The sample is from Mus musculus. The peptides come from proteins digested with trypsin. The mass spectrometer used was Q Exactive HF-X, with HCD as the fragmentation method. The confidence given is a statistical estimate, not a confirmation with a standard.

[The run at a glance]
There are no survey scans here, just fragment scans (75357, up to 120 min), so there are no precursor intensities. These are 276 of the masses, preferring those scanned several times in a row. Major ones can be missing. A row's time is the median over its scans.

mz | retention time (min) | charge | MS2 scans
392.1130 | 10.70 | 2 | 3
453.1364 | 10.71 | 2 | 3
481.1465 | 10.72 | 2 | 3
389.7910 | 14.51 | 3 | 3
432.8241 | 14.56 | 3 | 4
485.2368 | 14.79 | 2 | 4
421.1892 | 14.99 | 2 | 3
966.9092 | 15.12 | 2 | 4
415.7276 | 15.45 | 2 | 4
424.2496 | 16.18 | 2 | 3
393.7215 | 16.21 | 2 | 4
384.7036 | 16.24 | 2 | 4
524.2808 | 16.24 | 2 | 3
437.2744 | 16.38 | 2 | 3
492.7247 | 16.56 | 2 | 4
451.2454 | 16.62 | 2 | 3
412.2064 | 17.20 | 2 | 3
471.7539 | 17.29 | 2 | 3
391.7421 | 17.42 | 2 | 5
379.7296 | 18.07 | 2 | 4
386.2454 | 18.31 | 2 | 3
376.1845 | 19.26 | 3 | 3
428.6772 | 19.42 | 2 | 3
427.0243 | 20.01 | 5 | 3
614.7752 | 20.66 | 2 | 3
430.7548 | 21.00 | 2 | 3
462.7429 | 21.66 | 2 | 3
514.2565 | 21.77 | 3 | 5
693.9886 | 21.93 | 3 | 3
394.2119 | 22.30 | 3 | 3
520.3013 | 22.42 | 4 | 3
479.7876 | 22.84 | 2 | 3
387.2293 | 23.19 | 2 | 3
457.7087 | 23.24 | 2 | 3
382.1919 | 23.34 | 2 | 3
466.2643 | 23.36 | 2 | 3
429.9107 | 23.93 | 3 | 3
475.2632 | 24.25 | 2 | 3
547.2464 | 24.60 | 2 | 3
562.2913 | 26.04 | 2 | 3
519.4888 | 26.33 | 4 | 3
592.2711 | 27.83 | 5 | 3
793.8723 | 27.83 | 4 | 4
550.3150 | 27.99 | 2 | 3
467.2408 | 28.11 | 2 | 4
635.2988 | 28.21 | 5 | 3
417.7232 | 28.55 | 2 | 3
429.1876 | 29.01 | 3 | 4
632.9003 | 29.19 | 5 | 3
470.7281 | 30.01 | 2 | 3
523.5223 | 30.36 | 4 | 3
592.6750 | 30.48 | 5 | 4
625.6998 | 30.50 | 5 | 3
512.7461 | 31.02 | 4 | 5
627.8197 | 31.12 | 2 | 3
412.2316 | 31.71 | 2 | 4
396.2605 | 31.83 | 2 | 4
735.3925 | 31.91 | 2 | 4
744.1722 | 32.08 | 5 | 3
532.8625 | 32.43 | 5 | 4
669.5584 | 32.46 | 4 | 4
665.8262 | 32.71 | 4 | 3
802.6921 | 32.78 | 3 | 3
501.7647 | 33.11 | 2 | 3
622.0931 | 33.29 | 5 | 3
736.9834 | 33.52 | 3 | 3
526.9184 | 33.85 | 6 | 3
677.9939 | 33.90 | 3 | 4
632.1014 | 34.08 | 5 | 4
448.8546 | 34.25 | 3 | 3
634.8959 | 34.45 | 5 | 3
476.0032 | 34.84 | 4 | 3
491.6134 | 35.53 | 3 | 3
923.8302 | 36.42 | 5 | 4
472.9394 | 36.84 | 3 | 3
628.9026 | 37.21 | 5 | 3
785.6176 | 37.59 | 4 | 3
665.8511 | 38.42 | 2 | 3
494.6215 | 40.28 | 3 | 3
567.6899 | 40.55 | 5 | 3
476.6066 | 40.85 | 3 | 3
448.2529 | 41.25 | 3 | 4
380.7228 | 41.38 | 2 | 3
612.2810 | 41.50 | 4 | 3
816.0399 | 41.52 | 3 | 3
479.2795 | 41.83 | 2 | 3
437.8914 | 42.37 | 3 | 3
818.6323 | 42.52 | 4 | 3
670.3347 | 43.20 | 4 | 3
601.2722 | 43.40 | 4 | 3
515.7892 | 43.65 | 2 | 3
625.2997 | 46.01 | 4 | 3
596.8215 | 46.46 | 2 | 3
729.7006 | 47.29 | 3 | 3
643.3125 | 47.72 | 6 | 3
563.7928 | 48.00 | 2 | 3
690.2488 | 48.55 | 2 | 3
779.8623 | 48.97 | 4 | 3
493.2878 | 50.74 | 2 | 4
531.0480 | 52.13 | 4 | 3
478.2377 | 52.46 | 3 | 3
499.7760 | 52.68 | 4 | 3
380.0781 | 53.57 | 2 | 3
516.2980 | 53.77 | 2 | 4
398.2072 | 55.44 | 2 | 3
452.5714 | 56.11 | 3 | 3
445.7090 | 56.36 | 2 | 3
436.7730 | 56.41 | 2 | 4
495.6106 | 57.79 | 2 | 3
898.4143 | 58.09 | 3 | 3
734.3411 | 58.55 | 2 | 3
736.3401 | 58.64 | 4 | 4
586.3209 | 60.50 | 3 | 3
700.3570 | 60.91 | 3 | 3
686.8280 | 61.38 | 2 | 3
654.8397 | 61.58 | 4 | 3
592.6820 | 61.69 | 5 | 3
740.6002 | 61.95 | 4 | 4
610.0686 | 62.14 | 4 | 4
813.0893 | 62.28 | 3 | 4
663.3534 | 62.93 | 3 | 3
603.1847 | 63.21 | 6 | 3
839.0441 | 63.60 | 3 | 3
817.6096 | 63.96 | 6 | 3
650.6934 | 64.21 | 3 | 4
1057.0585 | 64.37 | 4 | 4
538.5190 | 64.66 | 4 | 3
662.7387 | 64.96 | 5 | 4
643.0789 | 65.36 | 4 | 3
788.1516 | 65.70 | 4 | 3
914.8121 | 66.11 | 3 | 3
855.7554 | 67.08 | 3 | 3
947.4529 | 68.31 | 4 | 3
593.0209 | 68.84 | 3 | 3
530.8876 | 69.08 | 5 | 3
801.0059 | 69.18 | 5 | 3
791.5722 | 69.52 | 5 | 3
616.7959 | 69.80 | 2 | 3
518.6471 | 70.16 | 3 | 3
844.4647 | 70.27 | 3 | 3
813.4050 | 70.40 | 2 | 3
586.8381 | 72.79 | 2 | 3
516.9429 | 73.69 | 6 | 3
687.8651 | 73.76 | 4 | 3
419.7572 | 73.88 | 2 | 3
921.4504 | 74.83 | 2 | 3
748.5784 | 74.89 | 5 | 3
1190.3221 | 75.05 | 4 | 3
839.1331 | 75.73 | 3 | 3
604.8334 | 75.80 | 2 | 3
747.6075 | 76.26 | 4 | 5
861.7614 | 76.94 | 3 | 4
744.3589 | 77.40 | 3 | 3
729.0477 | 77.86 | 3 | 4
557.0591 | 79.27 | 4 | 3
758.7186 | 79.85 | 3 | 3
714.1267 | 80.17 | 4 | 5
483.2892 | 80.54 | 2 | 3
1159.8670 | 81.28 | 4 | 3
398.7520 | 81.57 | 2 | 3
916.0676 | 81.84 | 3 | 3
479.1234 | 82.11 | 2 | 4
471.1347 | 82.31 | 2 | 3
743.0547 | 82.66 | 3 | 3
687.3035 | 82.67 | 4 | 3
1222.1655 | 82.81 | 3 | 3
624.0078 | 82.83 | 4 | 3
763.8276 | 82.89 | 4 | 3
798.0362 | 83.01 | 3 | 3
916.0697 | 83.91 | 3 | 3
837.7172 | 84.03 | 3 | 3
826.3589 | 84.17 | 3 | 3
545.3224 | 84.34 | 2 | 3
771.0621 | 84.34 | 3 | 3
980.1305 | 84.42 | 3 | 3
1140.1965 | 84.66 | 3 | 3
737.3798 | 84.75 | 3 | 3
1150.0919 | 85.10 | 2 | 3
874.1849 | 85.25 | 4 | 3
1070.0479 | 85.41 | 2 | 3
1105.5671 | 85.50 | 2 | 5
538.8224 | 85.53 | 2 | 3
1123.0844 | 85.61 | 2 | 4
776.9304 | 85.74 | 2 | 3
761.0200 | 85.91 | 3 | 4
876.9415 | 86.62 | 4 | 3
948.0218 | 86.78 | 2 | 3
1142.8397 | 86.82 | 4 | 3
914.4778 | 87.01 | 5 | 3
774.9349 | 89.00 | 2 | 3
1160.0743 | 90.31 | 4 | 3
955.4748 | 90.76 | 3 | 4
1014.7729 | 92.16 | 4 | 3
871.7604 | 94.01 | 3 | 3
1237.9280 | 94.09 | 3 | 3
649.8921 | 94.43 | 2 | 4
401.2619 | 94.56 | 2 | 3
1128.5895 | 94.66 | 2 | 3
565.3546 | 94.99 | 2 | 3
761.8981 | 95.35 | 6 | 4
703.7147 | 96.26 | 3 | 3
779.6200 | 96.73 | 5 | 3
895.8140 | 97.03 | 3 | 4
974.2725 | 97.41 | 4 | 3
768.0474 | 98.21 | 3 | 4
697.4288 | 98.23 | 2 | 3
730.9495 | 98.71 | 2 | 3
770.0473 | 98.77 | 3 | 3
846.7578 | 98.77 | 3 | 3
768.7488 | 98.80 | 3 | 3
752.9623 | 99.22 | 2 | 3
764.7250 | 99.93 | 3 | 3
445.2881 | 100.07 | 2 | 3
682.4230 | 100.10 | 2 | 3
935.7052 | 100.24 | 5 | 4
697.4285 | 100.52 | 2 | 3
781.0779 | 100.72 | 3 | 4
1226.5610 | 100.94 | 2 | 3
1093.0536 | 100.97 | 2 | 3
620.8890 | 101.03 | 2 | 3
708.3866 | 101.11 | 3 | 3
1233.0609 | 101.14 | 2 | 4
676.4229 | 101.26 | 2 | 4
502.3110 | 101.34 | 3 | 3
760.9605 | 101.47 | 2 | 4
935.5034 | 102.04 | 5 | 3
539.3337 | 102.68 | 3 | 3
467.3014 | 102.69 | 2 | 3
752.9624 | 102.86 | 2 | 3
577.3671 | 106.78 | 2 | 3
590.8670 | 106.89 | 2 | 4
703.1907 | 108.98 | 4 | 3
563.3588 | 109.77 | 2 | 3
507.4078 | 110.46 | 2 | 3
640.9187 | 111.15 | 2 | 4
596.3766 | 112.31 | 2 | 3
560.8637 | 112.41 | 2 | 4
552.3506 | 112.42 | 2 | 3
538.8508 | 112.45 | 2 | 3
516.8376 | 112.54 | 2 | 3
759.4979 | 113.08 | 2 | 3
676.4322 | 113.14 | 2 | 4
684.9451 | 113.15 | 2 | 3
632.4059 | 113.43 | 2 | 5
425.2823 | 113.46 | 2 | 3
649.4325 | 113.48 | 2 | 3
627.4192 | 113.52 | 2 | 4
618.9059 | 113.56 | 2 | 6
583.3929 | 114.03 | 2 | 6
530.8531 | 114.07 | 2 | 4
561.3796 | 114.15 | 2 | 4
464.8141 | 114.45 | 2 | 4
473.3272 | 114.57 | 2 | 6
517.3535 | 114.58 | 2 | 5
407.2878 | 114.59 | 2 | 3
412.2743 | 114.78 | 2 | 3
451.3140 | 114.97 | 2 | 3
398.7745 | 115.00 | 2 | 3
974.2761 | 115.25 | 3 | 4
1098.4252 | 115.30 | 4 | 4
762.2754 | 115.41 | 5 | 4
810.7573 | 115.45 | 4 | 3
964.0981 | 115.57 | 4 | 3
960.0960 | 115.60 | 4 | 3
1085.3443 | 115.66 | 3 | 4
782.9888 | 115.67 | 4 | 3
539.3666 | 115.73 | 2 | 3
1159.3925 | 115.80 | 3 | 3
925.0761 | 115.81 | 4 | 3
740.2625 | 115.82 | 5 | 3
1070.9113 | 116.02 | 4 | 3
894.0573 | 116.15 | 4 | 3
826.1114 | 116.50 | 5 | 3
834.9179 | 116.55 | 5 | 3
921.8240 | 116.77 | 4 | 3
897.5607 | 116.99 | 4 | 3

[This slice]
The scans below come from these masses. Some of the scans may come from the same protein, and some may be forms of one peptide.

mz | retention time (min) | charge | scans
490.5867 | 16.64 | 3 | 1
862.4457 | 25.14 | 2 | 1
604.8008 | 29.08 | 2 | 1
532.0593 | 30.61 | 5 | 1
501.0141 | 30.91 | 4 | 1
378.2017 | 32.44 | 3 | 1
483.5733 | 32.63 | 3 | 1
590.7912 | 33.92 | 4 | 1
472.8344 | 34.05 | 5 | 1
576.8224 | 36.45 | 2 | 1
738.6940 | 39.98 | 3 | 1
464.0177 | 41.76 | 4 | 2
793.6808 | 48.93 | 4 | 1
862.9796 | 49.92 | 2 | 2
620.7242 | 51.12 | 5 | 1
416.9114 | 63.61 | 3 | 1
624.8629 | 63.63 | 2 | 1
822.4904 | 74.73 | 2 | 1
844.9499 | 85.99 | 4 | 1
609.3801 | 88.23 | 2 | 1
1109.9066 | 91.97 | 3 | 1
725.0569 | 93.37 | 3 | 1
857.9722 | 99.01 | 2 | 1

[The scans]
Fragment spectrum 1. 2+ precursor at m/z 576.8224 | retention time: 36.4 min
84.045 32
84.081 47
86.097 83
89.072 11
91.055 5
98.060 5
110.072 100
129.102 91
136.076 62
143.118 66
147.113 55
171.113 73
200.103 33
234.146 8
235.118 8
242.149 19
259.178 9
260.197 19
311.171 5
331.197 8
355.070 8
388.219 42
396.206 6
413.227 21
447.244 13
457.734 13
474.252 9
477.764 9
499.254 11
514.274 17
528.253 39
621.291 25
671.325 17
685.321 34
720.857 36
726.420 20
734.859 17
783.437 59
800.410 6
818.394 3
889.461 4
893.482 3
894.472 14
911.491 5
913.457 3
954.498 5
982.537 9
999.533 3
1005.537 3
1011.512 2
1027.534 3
Candidates:
#1 GLAQGPLQGPSK: 99%
From: Transcription termination factor 2 (Ttf2, Q5NC05)
Peak assignments: immonium Q-NH3 84.045, immonium K-NH3 84.081, immonium L/I 86.097, y1-H2O 129.102, a2 143.118, y1 147.113, b2 171.113, int. AQ 200.103, y2 234.146, b3 242.149, y3 331.197, y4 388.219, y9-H2O 2+ 447.244, y5-NH3 499.254, y7 726.420, y8 783.437, y9-H2O 893.482, y9-NH3 894.472, y9 911.491, y10 982.537

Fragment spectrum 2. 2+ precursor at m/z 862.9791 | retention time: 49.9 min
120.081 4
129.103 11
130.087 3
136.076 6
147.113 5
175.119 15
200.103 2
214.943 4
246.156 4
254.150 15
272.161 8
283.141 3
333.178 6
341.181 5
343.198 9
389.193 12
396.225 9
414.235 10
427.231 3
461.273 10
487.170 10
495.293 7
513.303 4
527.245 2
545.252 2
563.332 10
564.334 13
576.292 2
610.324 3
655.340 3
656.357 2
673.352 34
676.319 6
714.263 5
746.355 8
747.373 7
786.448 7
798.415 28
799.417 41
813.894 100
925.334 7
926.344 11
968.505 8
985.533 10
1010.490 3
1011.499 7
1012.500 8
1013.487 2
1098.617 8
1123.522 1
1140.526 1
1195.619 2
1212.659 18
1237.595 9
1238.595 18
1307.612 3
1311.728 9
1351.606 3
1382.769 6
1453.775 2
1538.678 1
Candidates:
#1 GTLAAVNIQALPDKGEK: 99%
From: Transcription termination factor 2 (Ttf2, Q5NC05)
Peak assignments: y1-H2O 129.103, y1-NH3 130.087, y1 147.113, b3-H2O 254.150, b3 272.161, y3 333.178, int. PDK 341.181, b4 343.198, b5-H2O 396.225, b5 414.235, int. NIQA 427.231, y4 461.273, b6-H2O 495.293, b6 513.303, int. PDKGE 527.245, b7-NH3 610.324, y6-H2O 655.340, y6 673.352, y9-NH3 968.505, y9 985.533, y10 1098.617, y11 1212.659, y12 1311.728, y13 1382.769

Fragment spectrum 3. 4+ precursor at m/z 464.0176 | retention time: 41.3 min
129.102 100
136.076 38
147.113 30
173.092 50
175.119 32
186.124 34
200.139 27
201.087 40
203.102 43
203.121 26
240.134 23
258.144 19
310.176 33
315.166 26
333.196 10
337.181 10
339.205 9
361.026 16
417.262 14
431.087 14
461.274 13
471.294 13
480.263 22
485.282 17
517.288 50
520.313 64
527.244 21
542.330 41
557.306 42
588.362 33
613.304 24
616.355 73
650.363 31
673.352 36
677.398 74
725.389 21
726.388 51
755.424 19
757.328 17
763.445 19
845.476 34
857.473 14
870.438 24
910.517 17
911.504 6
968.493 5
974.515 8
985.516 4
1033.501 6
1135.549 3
Relative to scan 2, this peptide measures about 128.10 Da heavier. The peaks in common include scan 2's y1, y4 and y6. Moved by the same mass: that scan's b4 to 471.294 (b5 here), b5 to 542.330 (b6 here).
Candidates:
#1 KGTLAAVNIQALPDKGEK: 90%
From: Transcription termination factor 2 (Ttf2, Q5NC05)
Peak assignments: y1-H2O 129.102, y1 147.113, b2 186.124, y2-H2O 258.144, y3-H2O 315.166, y6 2+ 337.181, y4 461.274, b5 471.294, int. PDKGE 527.244, b6 542.330, y6 673.352, y8 857.473

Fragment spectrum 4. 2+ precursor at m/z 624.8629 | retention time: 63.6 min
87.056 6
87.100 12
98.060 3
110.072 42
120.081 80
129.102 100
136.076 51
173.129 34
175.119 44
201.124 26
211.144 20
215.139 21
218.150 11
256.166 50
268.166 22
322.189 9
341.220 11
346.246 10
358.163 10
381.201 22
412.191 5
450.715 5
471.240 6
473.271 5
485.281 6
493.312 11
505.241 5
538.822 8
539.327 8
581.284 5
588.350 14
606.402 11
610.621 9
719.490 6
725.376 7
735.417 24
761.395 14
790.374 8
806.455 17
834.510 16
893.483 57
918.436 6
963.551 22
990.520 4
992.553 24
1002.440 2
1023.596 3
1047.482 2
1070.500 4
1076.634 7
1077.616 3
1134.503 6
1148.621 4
Candidates:
#1 ATIEDILFKAK: 99%
From: General transcription factor IIH subunit 2 (Gtf2h2, Q9JIB4)
Peak assignments: immonium F 120.081, y1-H2O 129.102, y2-NH3 201.124, y2 218.150, b3-H2O 268.166, y3 346.246, int. IED 358.163, y8-H2O 2+ 473.271, y4 493.312, y9 2+ 538.822, y9 2+ M+1 539.327, y5 606.402, y6 719.490, y7 834.510, y8 963.551, y9 1076.634

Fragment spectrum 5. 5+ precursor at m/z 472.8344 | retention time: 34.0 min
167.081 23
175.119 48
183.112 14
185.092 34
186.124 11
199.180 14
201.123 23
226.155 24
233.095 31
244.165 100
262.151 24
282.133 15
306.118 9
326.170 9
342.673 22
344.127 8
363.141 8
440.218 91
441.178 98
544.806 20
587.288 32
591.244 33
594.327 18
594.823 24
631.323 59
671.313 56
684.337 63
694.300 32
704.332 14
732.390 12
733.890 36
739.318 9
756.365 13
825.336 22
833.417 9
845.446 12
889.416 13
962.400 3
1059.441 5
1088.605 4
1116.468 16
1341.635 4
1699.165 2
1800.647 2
Candidates:
#1 QGHGEVLQGIPKGPHMSESESR: 90%
From: Transcription termination factor 2 (Ttf2, Q5NC05)
Peak assignments: y1 175.119, y2 262.151, b3-NH3 306.118, b4-NH3 363.141, b6-NH3 591.244, y12 2+ 671.313, y6 694.300, b7-NH3 704.332, y14 2+ 756.365, y7 825.336, b9-NH3 889.416, y8 962.400, y9 1059.441, y10 1116.468, y12 1341.635

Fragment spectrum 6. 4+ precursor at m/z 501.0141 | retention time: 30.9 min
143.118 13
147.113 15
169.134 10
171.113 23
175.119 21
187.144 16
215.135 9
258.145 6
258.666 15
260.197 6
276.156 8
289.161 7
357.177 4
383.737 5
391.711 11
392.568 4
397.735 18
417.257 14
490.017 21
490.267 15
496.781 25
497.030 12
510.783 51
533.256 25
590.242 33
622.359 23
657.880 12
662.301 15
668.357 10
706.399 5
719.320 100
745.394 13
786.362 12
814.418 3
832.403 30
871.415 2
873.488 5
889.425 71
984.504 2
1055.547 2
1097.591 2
Candidates:
#1 KGDSSDPAAQRANLTTQLK: 90%
From: Transcription termination factor 2 (Ttf2, Q5NC05)
Peak assignments: y1 147.113, y2 260.197, b6 590.242, y11 2+ 622.359, y12 2+ 657.880, y13 2+ 706.399
Probable co-eluting peptide: LGLGEGAEEK, 2+, precursor 501.76. Ions: b2 171.113, y2 276.156, y5 533.256, y6 662.301, y7 719.320, y8 832.403, y9 889.425

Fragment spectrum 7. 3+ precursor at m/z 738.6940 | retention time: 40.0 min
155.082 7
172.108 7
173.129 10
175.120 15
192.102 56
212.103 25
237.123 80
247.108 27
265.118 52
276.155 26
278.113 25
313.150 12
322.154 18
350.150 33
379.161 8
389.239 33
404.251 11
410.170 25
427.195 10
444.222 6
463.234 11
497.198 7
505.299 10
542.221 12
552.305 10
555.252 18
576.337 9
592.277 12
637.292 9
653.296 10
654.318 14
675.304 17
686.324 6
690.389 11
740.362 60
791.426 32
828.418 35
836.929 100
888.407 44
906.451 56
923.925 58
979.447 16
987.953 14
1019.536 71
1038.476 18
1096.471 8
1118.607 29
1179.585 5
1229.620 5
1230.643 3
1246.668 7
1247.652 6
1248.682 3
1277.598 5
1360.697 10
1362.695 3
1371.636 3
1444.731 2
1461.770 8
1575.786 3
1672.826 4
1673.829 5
Candidates:
#1 YTYNPNTNQVIDTNATKEK: 99%
From: Retroelement silencing factor 1 (Resf1, Q5DTW7)
Peak assignments: int. NP 212.103, a2 237.123, b2-H2O 247.108, b2 265.118, y2 276.155, int. YN 278.113, int. PNT 313.150, int. TYN 379.161, y3 404.251, b3-H2O 410.170, int. NPNT 427.195, y4 505.299, b4 542.221, int. PNTNQ 555.252, y5 576.337, int. PNTNQV 654.318, y7 791.426, y15-NH3 2+ 828.418, y15 2+ 836.929, y8 906.451, y9 1019.536, b9 1096.471, y10 1118.607, y11 1246.668, y12 1360.697, y13-NH3 1444.731, y13 1461.770, y14 1575.786

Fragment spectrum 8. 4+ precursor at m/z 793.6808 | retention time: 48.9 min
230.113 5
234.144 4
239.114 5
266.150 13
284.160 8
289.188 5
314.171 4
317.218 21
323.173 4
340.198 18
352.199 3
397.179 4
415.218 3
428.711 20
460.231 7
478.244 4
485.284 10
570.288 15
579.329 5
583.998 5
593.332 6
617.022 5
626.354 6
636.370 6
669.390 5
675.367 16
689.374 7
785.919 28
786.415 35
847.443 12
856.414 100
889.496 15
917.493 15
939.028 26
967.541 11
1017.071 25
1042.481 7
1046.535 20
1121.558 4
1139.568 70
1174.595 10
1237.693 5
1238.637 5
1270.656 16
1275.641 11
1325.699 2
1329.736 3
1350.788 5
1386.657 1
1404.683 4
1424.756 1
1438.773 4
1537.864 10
Candidates:
#1 GVPNKPETLREKETQLLVPSVPGQNPESK: 90%
From: Transcription termination factor 2 (Ttf2, Q5NC05)
Peak assignments: int. TQ 230.113, y2 234.144, int. VPS-H2O 266.150, int. VPS 284.160, int. PNK 340.198, int. PGQN 397.179, y8 2+ 428.711, y9 2+ 478.244, y11 2+ 570.288, b6 593.332, y8 856.414, b17 2+ 967.541, b18 2+ 1017.071, y11-H2O 1121.558, y11 1139.568, y12 1238.637

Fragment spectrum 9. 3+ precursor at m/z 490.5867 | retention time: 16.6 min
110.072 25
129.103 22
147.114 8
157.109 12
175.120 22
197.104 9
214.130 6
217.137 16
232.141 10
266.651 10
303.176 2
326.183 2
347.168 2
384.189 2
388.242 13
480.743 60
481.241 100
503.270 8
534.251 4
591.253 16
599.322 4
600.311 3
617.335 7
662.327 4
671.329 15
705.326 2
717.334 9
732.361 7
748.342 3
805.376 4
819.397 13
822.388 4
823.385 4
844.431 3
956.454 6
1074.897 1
Candidates:
#1 KGSLQHSDQSVQR: 99%
From: Transcription termination factor 2 (Ttf2, Q5NC05)
Peak assignments: immonium H 110.072, y1-H2O 157.109, y1 175.120, y2 303.176, b6 2+ 326.183, y9-NH3 2+ 534.251, y5-H2O 599.322, y5-NH3 600.311, y5 617.335, y12-H2O 2+ 662.327, y12 2+ 671.329, y6 732.361, y7 819.397, y8 956.454

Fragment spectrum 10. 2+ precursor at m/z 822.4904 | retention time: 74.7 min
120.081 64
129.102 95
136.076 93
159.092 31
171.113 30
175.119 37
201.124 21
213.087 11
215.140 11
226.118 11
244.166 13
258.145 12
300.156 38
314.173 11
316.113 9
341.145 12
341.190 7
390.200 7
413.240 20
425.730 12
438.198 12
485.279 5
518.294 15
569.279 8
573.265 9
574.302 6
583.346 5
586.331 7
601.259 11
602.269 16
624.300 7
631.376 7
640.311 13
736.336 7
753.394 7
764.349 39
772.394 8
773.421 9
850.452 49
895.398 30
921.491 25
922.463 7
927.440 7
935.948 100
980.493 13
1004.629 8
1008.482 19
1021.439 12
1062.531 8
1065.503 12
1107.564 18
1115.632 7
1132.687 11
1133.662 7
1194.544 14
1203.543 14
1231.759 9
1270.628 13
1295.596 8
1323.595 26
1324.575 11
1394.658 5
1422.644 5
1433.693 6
Candidates:
#1 VAELVQFLLIKDQK: 99%
From: Non-structural maintenance of chromosomes element 3 homolog (Nsmce3, Q9CPR8)
Peak assignments: immonium F 120.081, y1-H2O 129.102, b2 171.113, y2-NH3 258.145, b3 300.156, y3 390.200, b4 413.240, y4 518.294, y5 631.376

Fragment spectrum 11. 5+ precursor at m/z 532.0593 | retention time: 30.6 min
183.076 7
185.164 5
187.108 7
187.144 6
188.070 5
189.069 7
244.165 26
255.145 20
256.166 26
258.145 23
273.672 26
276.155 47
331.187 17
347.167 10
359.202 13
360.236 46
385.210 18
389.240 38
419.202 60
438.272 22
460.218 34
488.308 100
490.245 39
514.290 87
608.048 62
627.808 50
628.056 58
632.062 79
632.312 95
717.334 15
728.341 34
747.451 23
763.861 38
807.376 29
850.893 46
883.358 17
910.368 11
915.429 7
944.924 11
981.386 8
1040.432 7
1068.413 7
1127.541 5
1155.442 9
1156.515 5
Candidates: unidentified

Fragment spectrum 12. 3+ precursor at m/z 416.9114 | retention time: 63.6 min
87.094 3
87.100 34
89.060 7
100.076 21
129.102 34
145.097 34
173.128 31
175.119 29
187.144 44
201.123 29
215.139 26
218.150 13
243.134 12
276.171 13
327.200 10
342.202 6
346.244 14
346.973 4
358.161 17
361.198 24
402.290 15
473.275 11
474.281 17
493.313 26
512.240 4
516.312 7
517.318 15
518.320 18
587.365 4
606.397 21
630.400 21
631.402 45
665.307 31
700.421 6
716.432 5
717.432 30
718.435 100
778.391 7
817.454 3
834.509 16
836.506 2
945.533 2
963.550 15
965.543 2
The same neutral mass as scan 4, in a different charge state and at about the same time. The peaks in common include scan 4's y2, y3, y4, y5, y7 and y8.
Candidates:
#1 ATIEDILFKAK: 99%
From: General transcription factor IIH subunit 2 (Gtf2h2, Q9JIB4)
Peak assignments: y1-H2O 129.102, a2 145.097, y2-NH3 201.123, y2 218.150, int. DIL 342.202, y3 346.244, int. IED 358.161, y8-H2O 2+ 473.275, y4 493.313, b5-H2O 512.240, y5 606.397, y7 834.509, y8-H2O 945.533, y8 963.550

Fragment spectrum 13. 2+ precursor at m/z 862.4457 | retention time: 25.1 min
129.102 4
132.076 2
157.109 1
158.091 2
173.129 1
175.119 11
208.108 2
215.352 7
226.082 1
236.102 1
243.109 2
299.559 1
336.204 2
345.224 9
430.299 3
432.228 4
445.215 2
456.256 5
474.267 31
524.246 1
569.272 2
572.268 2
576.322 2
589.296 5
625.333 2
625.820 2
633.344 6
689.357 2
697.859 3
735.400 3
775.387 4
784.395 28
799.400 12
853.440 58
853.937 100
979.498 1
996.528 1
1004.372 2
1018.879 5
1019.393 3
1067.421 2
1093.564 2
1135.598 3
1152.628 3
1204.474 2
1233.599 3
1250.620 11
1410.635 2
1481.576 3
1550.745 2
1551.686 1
Candidates:
#1 LSEENRHLRDEGLR: 99%
From: Vesicle-associated membrane protein-associated protein A (Vapa, Q9WV55)
Peak assignments: y1-H2O 157.109, y1-NH3 158.091, a2 173.129, y1 175.119, y3 345.224, y4-H2O 456.256, y4 474.267, y5-NH3 572.268, y9 2+ 576.322, y5 589.296, b10 2+ 625.820, y10 2+ 633.344, y11-NH3 2+ 689.357, y11 2+ 697.859, b13 2+ 775.387, p-H2O 2+ 853.440, p-NH3 2+ 853.937, b8 979.498, b9 1135.598, b10-NH3 1233.599, b10 1250.620

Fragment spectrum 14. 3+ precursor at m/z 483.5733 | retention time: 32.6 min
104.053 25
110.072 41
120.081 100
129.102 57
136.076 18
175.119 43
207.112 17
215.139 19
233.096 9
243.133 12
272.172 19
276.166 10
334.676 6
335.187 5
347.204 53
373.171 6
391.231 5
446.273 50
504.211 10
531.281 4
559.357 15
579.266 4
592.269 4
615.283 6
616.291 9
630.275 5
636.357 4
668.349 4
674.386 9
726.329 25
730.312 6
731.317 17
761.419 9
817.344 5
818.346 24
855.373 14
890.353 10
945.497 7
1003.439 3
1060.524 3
Candidates:
#1 MEKDPSSDLVATR: 99%
From: Transcription termination factor 2 (Ttf2, Q5NC05)
Peak assignments: immonium M 104.053, y1 175.119, a2 233.096, y2 276.166, y3 347.204, int. EKD 373.171, y4 446.273, b4 504.211, y5 559.357, y6 674.386, y7 761.419, b8 890.353, y9 945.497, b9 1003.439, y10 1060.524

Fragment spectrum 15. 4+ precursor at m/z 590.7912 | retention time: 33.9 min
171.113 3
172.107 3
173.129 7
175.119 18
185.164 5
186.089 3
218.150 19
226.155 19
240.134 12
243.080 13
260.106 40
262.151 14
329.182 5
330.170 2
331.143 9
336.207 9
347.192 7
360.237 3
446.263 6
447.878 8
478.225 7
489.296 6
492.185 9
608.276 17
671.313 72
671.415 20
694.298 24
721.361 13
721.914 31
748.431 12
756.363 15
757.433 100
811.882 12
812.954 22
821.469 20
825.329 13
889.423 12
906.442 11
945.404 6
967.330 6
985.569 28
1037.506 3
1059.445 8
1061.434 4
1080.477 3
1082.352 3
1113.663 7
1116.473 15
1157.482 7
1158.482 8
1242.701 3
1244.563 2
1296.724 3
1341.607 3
The same neutral mass as scan 5, at another charge and at about the same time. The peaks in common include that scan's y2, y6, y7, y9, y10, y12, y12 2+ and y14 2+.
Candidates:
#1 QGHGEVLQGIPKGPHMSESESR: 99%
From: Transcription termination factor 2 (Ttf2, Q5NC05)
Peak assignments: y1 175.119, b2 186.089, y2 262.151, y12 3+ 447.878, y4 478.225, b5-NH3 492.185, b6 608.276, y12 2+ 671.313, y6 694.298, b7 721.361, y14 2+ 756.363, y15-NH3 2+ 811.882, y7 825.329, b9-NH3 889.423, b9 906.442, y9 1059.445, y10 1116.473, y11 1244.563, y12 1341.607
Probable co-eluting peptide: MQASIEKGGSLPKVEAK, 3+, precursor 591.66. Ions: y2 218.150, b2 260.106, b3 331.143, y3 347.192, y4 446.263, y10 985.569, y11 1113.663, y12 1242.701

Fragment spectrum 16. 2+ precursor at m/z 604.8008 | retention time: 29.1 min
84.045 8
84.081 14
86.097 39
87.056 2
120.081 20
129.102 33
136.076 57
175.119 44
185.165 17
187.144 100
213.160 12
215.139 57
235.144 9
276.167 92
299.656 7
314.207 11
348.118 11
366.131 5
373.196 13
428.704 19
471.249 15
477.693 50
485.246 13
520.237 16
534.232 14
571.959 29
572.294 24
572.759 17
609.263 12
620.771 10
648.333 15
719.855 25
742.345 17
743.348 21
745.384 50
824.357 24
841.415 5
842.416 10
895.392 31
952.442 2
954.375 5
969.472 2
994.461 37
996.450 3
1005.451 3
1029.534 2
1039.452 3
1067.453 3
Candidates:
#1 TIVASQSSMER: 99%
From: Retroelement silencing factor 1 (Resf1, Q5DTW7)
Peak assignments: immonium E-H2O 84.045, immonium L/I 86.097, y1 175.119, a2 187.144, b2 215.139, b3 314.207, y5 609.263, y7 824.357, y8 895.392, y9 994.461

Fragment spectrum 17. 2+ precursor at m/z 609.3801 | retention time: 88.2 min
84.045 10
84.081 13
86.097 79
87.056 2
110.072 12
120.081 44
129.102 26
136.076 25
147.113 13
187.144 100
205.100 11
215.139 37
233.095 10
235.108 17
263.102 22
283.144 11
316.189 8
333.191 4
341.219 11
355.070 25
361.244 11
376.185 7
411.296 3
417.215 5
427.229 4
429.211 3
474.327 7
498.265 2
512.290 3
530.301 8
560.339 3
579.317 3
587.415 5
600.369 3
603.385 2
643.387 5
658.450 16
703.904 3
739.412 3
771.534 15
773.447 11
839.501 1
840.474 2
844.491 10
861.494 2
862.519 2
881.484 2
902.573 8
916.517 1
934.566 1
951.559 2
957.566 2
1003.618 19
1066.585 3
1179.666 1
Candidates:
#1 TLTMIALILTK: 99%
From: Transcription termination factor 2 (Ttf2, Q5NC05)
Peak assignments: immonium K-NH3 84.081, immonium L/I 86.097, y1-H2O 129.102, y1 147.113, a2 187.144, int. TM-CO 205.100, b2 215.139, int. TM 233.095, b3 316.189, y3 361.244, int. IALI 411.296, int. TMIA 417.215, b4-H2O 429.211, y4 474.327, y5 587.415, p-H2O 2+ 600.369, y6 658.450, y7 771.534, b8-H2O 839.501, y8 902.573, y9 1003.618
Probable co-eluting peptide: DFLAGGVAAAISK, 2+, precursor 610.34. Ions: b2 263.102, b3 376.185, y6 560.339, y9 773.447, y10 844.491, y11 957.566

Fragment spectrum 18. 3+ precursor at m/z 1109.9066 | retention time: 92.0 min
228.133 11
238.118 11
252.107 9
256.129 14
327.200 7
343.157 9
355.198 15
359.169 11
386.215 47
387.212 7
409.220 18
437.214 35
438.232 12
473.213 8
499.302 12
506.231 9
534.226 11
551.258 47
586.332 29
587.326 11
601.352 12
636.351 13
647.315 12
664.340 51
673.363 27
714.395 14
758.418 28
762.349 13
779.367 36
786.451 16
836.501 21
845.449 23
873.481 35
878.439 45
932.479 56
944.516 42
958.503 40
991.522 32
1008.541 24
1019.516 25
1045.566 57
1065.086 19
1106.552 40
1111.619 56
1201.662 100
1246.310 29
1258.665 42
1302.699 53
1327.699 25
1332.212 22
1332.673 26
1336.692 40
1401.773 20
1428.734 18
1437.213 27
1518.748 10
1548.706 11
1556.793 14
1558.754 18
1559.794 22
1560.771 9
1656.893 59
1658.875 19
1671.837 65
Candidates:
#1 GFLTSNDTHLINSSALPSAVTSGLASLSSLPNR: 90%
From: Proline and serine-rich protein 1 (Proser1, Q5PRE5)
Peak assignments: int. PSA-H2O 238.118, int. PSA 256.129, int. PSAV 355.198, y3 386.215, y4 499.302, y5 586.332, y6 673.363, y7 786.451, y8 873.481, y9 944.516, y12 1201.662, y13 1302.699, y14 1401.773, b15 1558.754, y17 1656.893, b16 1671.837

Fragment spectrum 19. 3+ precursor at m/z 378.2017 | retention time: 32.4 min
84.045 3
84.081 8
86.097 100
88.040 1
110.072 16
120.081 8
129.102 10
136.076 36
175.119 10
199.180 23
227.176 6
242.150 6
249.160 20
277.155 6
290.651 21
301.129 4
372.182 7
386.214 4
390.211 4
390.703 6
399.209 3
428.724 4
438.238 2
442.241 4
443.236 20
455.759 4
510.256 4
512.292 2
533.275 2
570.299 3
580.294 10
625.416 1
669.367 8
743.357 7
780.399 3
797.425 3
Candidates:
#1 IYLYHGPNR: 99%
From: Transcription termination factor 2 (Ttf2, Q5NC05)
Peak assignments: immonium L/I 86.097, immonium H 110.072, immonium Y 136.076, y1 175.119, a2 249.160, b2 277.155, y5 2+ 290.651, int. YH 301.129, y6 2+ 372.182, y3 386.214, y7 2+ 428.724, y4 443.236, y8 2+ 510.256, y5 580.294, y6 743.357

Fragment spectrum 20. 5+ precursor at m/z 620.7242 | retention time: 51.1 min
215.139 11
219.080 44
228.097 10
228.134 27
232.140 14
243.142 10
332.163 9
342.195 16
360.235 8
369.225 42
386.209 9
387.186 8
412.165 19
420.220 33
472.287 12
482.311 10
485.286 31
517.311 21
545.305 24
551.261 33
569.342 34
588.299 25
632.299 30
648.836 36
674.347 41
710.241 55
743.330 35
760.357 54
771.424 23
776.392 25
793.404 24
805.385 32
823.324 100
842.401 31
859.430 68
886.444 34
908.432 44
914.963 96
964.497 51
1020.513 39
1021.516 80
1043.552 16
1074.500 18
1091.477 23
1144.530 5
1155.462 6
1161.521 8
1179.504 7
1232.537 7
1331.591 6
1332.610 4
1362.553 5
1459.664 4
Candidates:
#1 INIKQPYSESVRPSGDGVQALVQNNQEK isolated at M+1: 90%
From: Retroelement silencing factor 1 (Resf1, Q5DTW7)
Peak assignments: b2 228.134, y3-NH3 387.186, y5 632.299, y6-NH3 743.330, y6 760.357, y7-NH3 842.401, y7 859.430, b16 2+ 886.444, b17 2+ 914.963, b18 2+ 964.497, y9 1043.552

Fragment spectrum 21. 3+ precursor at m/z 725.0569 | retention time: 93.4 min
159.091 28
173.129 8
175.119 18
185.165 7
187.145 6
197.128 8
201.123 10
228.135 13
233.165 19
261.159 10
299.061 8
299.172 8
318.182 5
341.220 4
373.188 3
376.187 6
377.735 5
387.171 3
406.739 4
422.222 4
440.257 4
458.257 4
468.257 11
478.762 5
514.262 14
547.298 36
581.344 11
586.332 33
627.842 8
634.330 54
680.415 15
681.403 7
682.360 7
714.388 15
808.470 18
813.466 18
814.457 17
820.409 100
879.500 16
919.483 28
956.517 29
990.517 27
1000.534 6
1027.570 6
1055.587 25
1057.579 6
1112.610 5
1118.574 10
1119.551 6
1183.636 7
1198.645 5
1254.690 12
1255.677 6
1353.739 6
Candidates:
#1 LFDPRVDIVQAVWSPFQR: 99%
From: Vitamin K-dependent gamma-carboxylase (Ggcx, Q9QYC7)
Peak assignments: immonium W 159.091, y1 175.119, int. VQ 228.135, a2 233.165, b2 261.159, int. VQA 299.172, int. IVQ 341.220, int. VWS 373.188, b3 376.187, b7 2+ 422.222, int. DPRV 468.257, b8 2+ 478.762, y4 547.298, int. PRVDI 581.344, b11 2+ 627.842, y5 634.330, y6 820.409, y7 919.483, b8 956.517, y8 990.517, b9 1055.587, y9 1118.574, b10 1183.636, b11 1254.690, b12 1353.739

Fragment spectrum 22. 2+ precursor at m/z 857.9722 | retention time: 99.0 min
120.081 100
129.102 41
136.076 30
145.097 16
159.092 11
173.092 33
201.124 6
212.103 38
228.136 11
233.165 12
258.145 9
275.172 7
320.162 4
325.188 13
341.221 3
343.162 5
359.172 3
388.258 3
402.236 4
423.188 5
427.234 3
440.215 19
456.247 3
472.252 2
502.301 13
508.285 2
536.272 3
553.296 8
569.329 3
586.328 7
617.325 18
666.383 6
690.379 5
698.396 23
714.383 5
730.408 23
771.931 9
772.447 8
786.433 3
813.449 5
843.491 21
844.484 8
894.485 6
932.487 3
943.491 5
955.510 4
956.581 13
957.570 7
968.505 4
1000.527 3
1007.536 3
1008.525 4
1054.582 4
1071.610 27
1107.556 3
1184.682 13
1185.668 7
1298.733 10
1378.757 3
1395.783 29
Candidates:
#1 TAFPNLDLLLDNLQK: 99%
From: Zinc finger and BTB domain containing 40 (Zbtb40, Q6PCS8)
Peak assignments: immonium F 120.081, y1-H2O 129.102, a2 145.097, b2 173.092, int. PN 212.103, int. NL 228.136, y2-NH3 258.145, y2 275.172, b3 320.162, int. PNL 325.188, int. NLD 343.162, int. FPN 359.172, y3 388.258, int. PNLD 440.215, int. NLDL 456.247, y4 502.301, int. PNLDL 553.296, y5 617.325, int. PNLDLL 666.383, y12 2+ 698.396, y6 730.408, y13 2+ 771.931, y7 843.491, y8 956.581, b9-NH3 968.505, y9-NH3 1054.582, y9 1071.610, y10 1184.682, y11 1298.733, y12-NH3 1378.757, y12 1395.783

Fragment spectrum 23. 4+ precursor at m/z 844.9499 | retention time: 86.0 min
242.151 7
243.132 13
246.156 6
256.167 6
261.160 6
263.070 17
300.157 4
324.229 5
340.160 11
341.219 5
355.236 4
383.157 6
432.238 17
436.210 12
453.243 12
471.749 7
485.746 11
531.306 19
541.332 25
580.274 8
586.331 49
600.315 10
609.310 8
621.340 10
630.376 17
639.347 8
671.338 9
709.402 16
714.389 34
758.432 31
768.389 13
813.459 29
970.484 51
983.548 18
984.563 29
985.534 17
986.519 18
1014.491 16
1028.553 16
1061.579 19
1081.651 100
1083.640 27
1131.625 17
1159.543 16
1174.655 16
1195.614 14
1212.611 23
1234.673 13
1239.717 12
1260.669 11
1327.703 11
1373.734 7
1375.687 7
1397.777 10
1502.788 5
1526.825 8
Candidates:
#1 EIPTTKQEGEVPGANLSVEGTSAPLLQVVWAR: 90%
From: Transcription termination factor 2 (Ttf2, Q5NC05)
Peak assignments: b2 243.132, y2 246.156, int. PTT 300.157, int. PLL 324.229, int. PGAN 340.160, int. LQV 341.219, int. LLQ 355.236, y3 432.238, int. PGANL 453.243, y4 531.306, y9 2+ 541.332, y5 630.376, y6 758.432, y15 2+ 813.459, y9 1081.651, b11 1212.611, y11 1239.717, y13 1397.777, y14 1526.825

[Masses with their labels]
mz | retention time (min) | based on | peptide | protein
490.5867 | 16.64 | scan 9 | KGSLQHSDQSVQR | Ttf2
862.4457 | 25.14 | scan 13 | LSEENRHLRDEGLR | Vapa
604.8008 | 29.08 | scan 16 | TIVASQSSMER | Resf1
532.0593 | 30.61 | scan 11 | unlabelled | -
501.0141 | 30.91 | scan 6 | KGDSSDPAAQRANLTTQLK | Ttf2
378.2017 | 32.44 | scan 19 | IYLYHGPNR | Ttf2
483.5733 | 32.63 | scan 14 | MEKDPSSDLVATR | Ttf2
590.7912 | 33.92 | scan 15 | QGHGEVLQGIPKGPHMSESESR | Ttf2
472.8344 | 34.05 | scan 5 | QGHGEVLQGIPKGPHMSESESR | Ttf2
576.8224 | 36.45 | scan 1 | GLAQGPLQGPSK | Ttf2
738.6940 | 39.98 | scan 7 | YTYNPNTNQVIDTNATKEK | Resf1
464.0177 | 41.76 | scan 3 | KGTLAAVNIQALPDKGEK | Ttf2
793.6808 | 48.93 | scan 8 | GVPNKPETLREKETQLLVPSVPGQNPESK | Ttf2
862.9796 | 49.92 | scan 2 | GTLAAVNIQALPDKGEK | Ttf2
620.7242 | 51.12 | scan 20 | INIKQPYSESVRPSGDGVQALVQNNQEK isolated at M+1 | Resf1
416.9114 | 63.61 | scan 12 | ATIEDILFKAK | Gtf2h2
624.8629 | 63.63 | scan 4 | ATIEDILFKAK | Gtf2h2
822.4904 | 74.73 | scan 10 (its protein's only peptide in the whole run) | VAELVQFLLIKDQK | Nsmce3 (rests on one peptide)
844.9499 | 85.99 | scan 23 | EIPTTKQEGEVPGANLSVEGTSAPLLQVVWAR | Ttf2
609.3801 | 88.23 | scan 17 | TLTMIALILTK | Ttf2
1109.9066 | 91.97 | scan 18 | GFLTSNDTHLINSSALPSAVTSGLASLSSLPNR | Proser1
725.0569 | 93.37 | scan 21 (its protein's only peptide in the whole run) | LFDPRVDIVQAVWSPFQR | Ggcx (rests on one peptide)
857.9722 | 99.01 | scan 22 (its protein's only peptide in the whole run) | TAFPNLDLLLDNLQK | Zbtb40 (rests on one peptide)

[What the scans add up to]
- Scans 1, 2, 3, 5, 6, 8, 9, 14, 15, 17, 19 and 23: 11 peptides of Transcription termination factor 2 (Ttf2, Q5NC05). These scans cover residues 177-189, 217-267, 293-304, 357-369, 380-398, 401-418, 579-589, 647-655 and 678-709 of its 1138 residues.
- Scans 7, 16 and 20: 3 peptides of Retroelement silencing factor 1 (Resf1, Q5DTW7). These scans cover residues 97-107, 338-365 and 368-386 of its 1521 residues.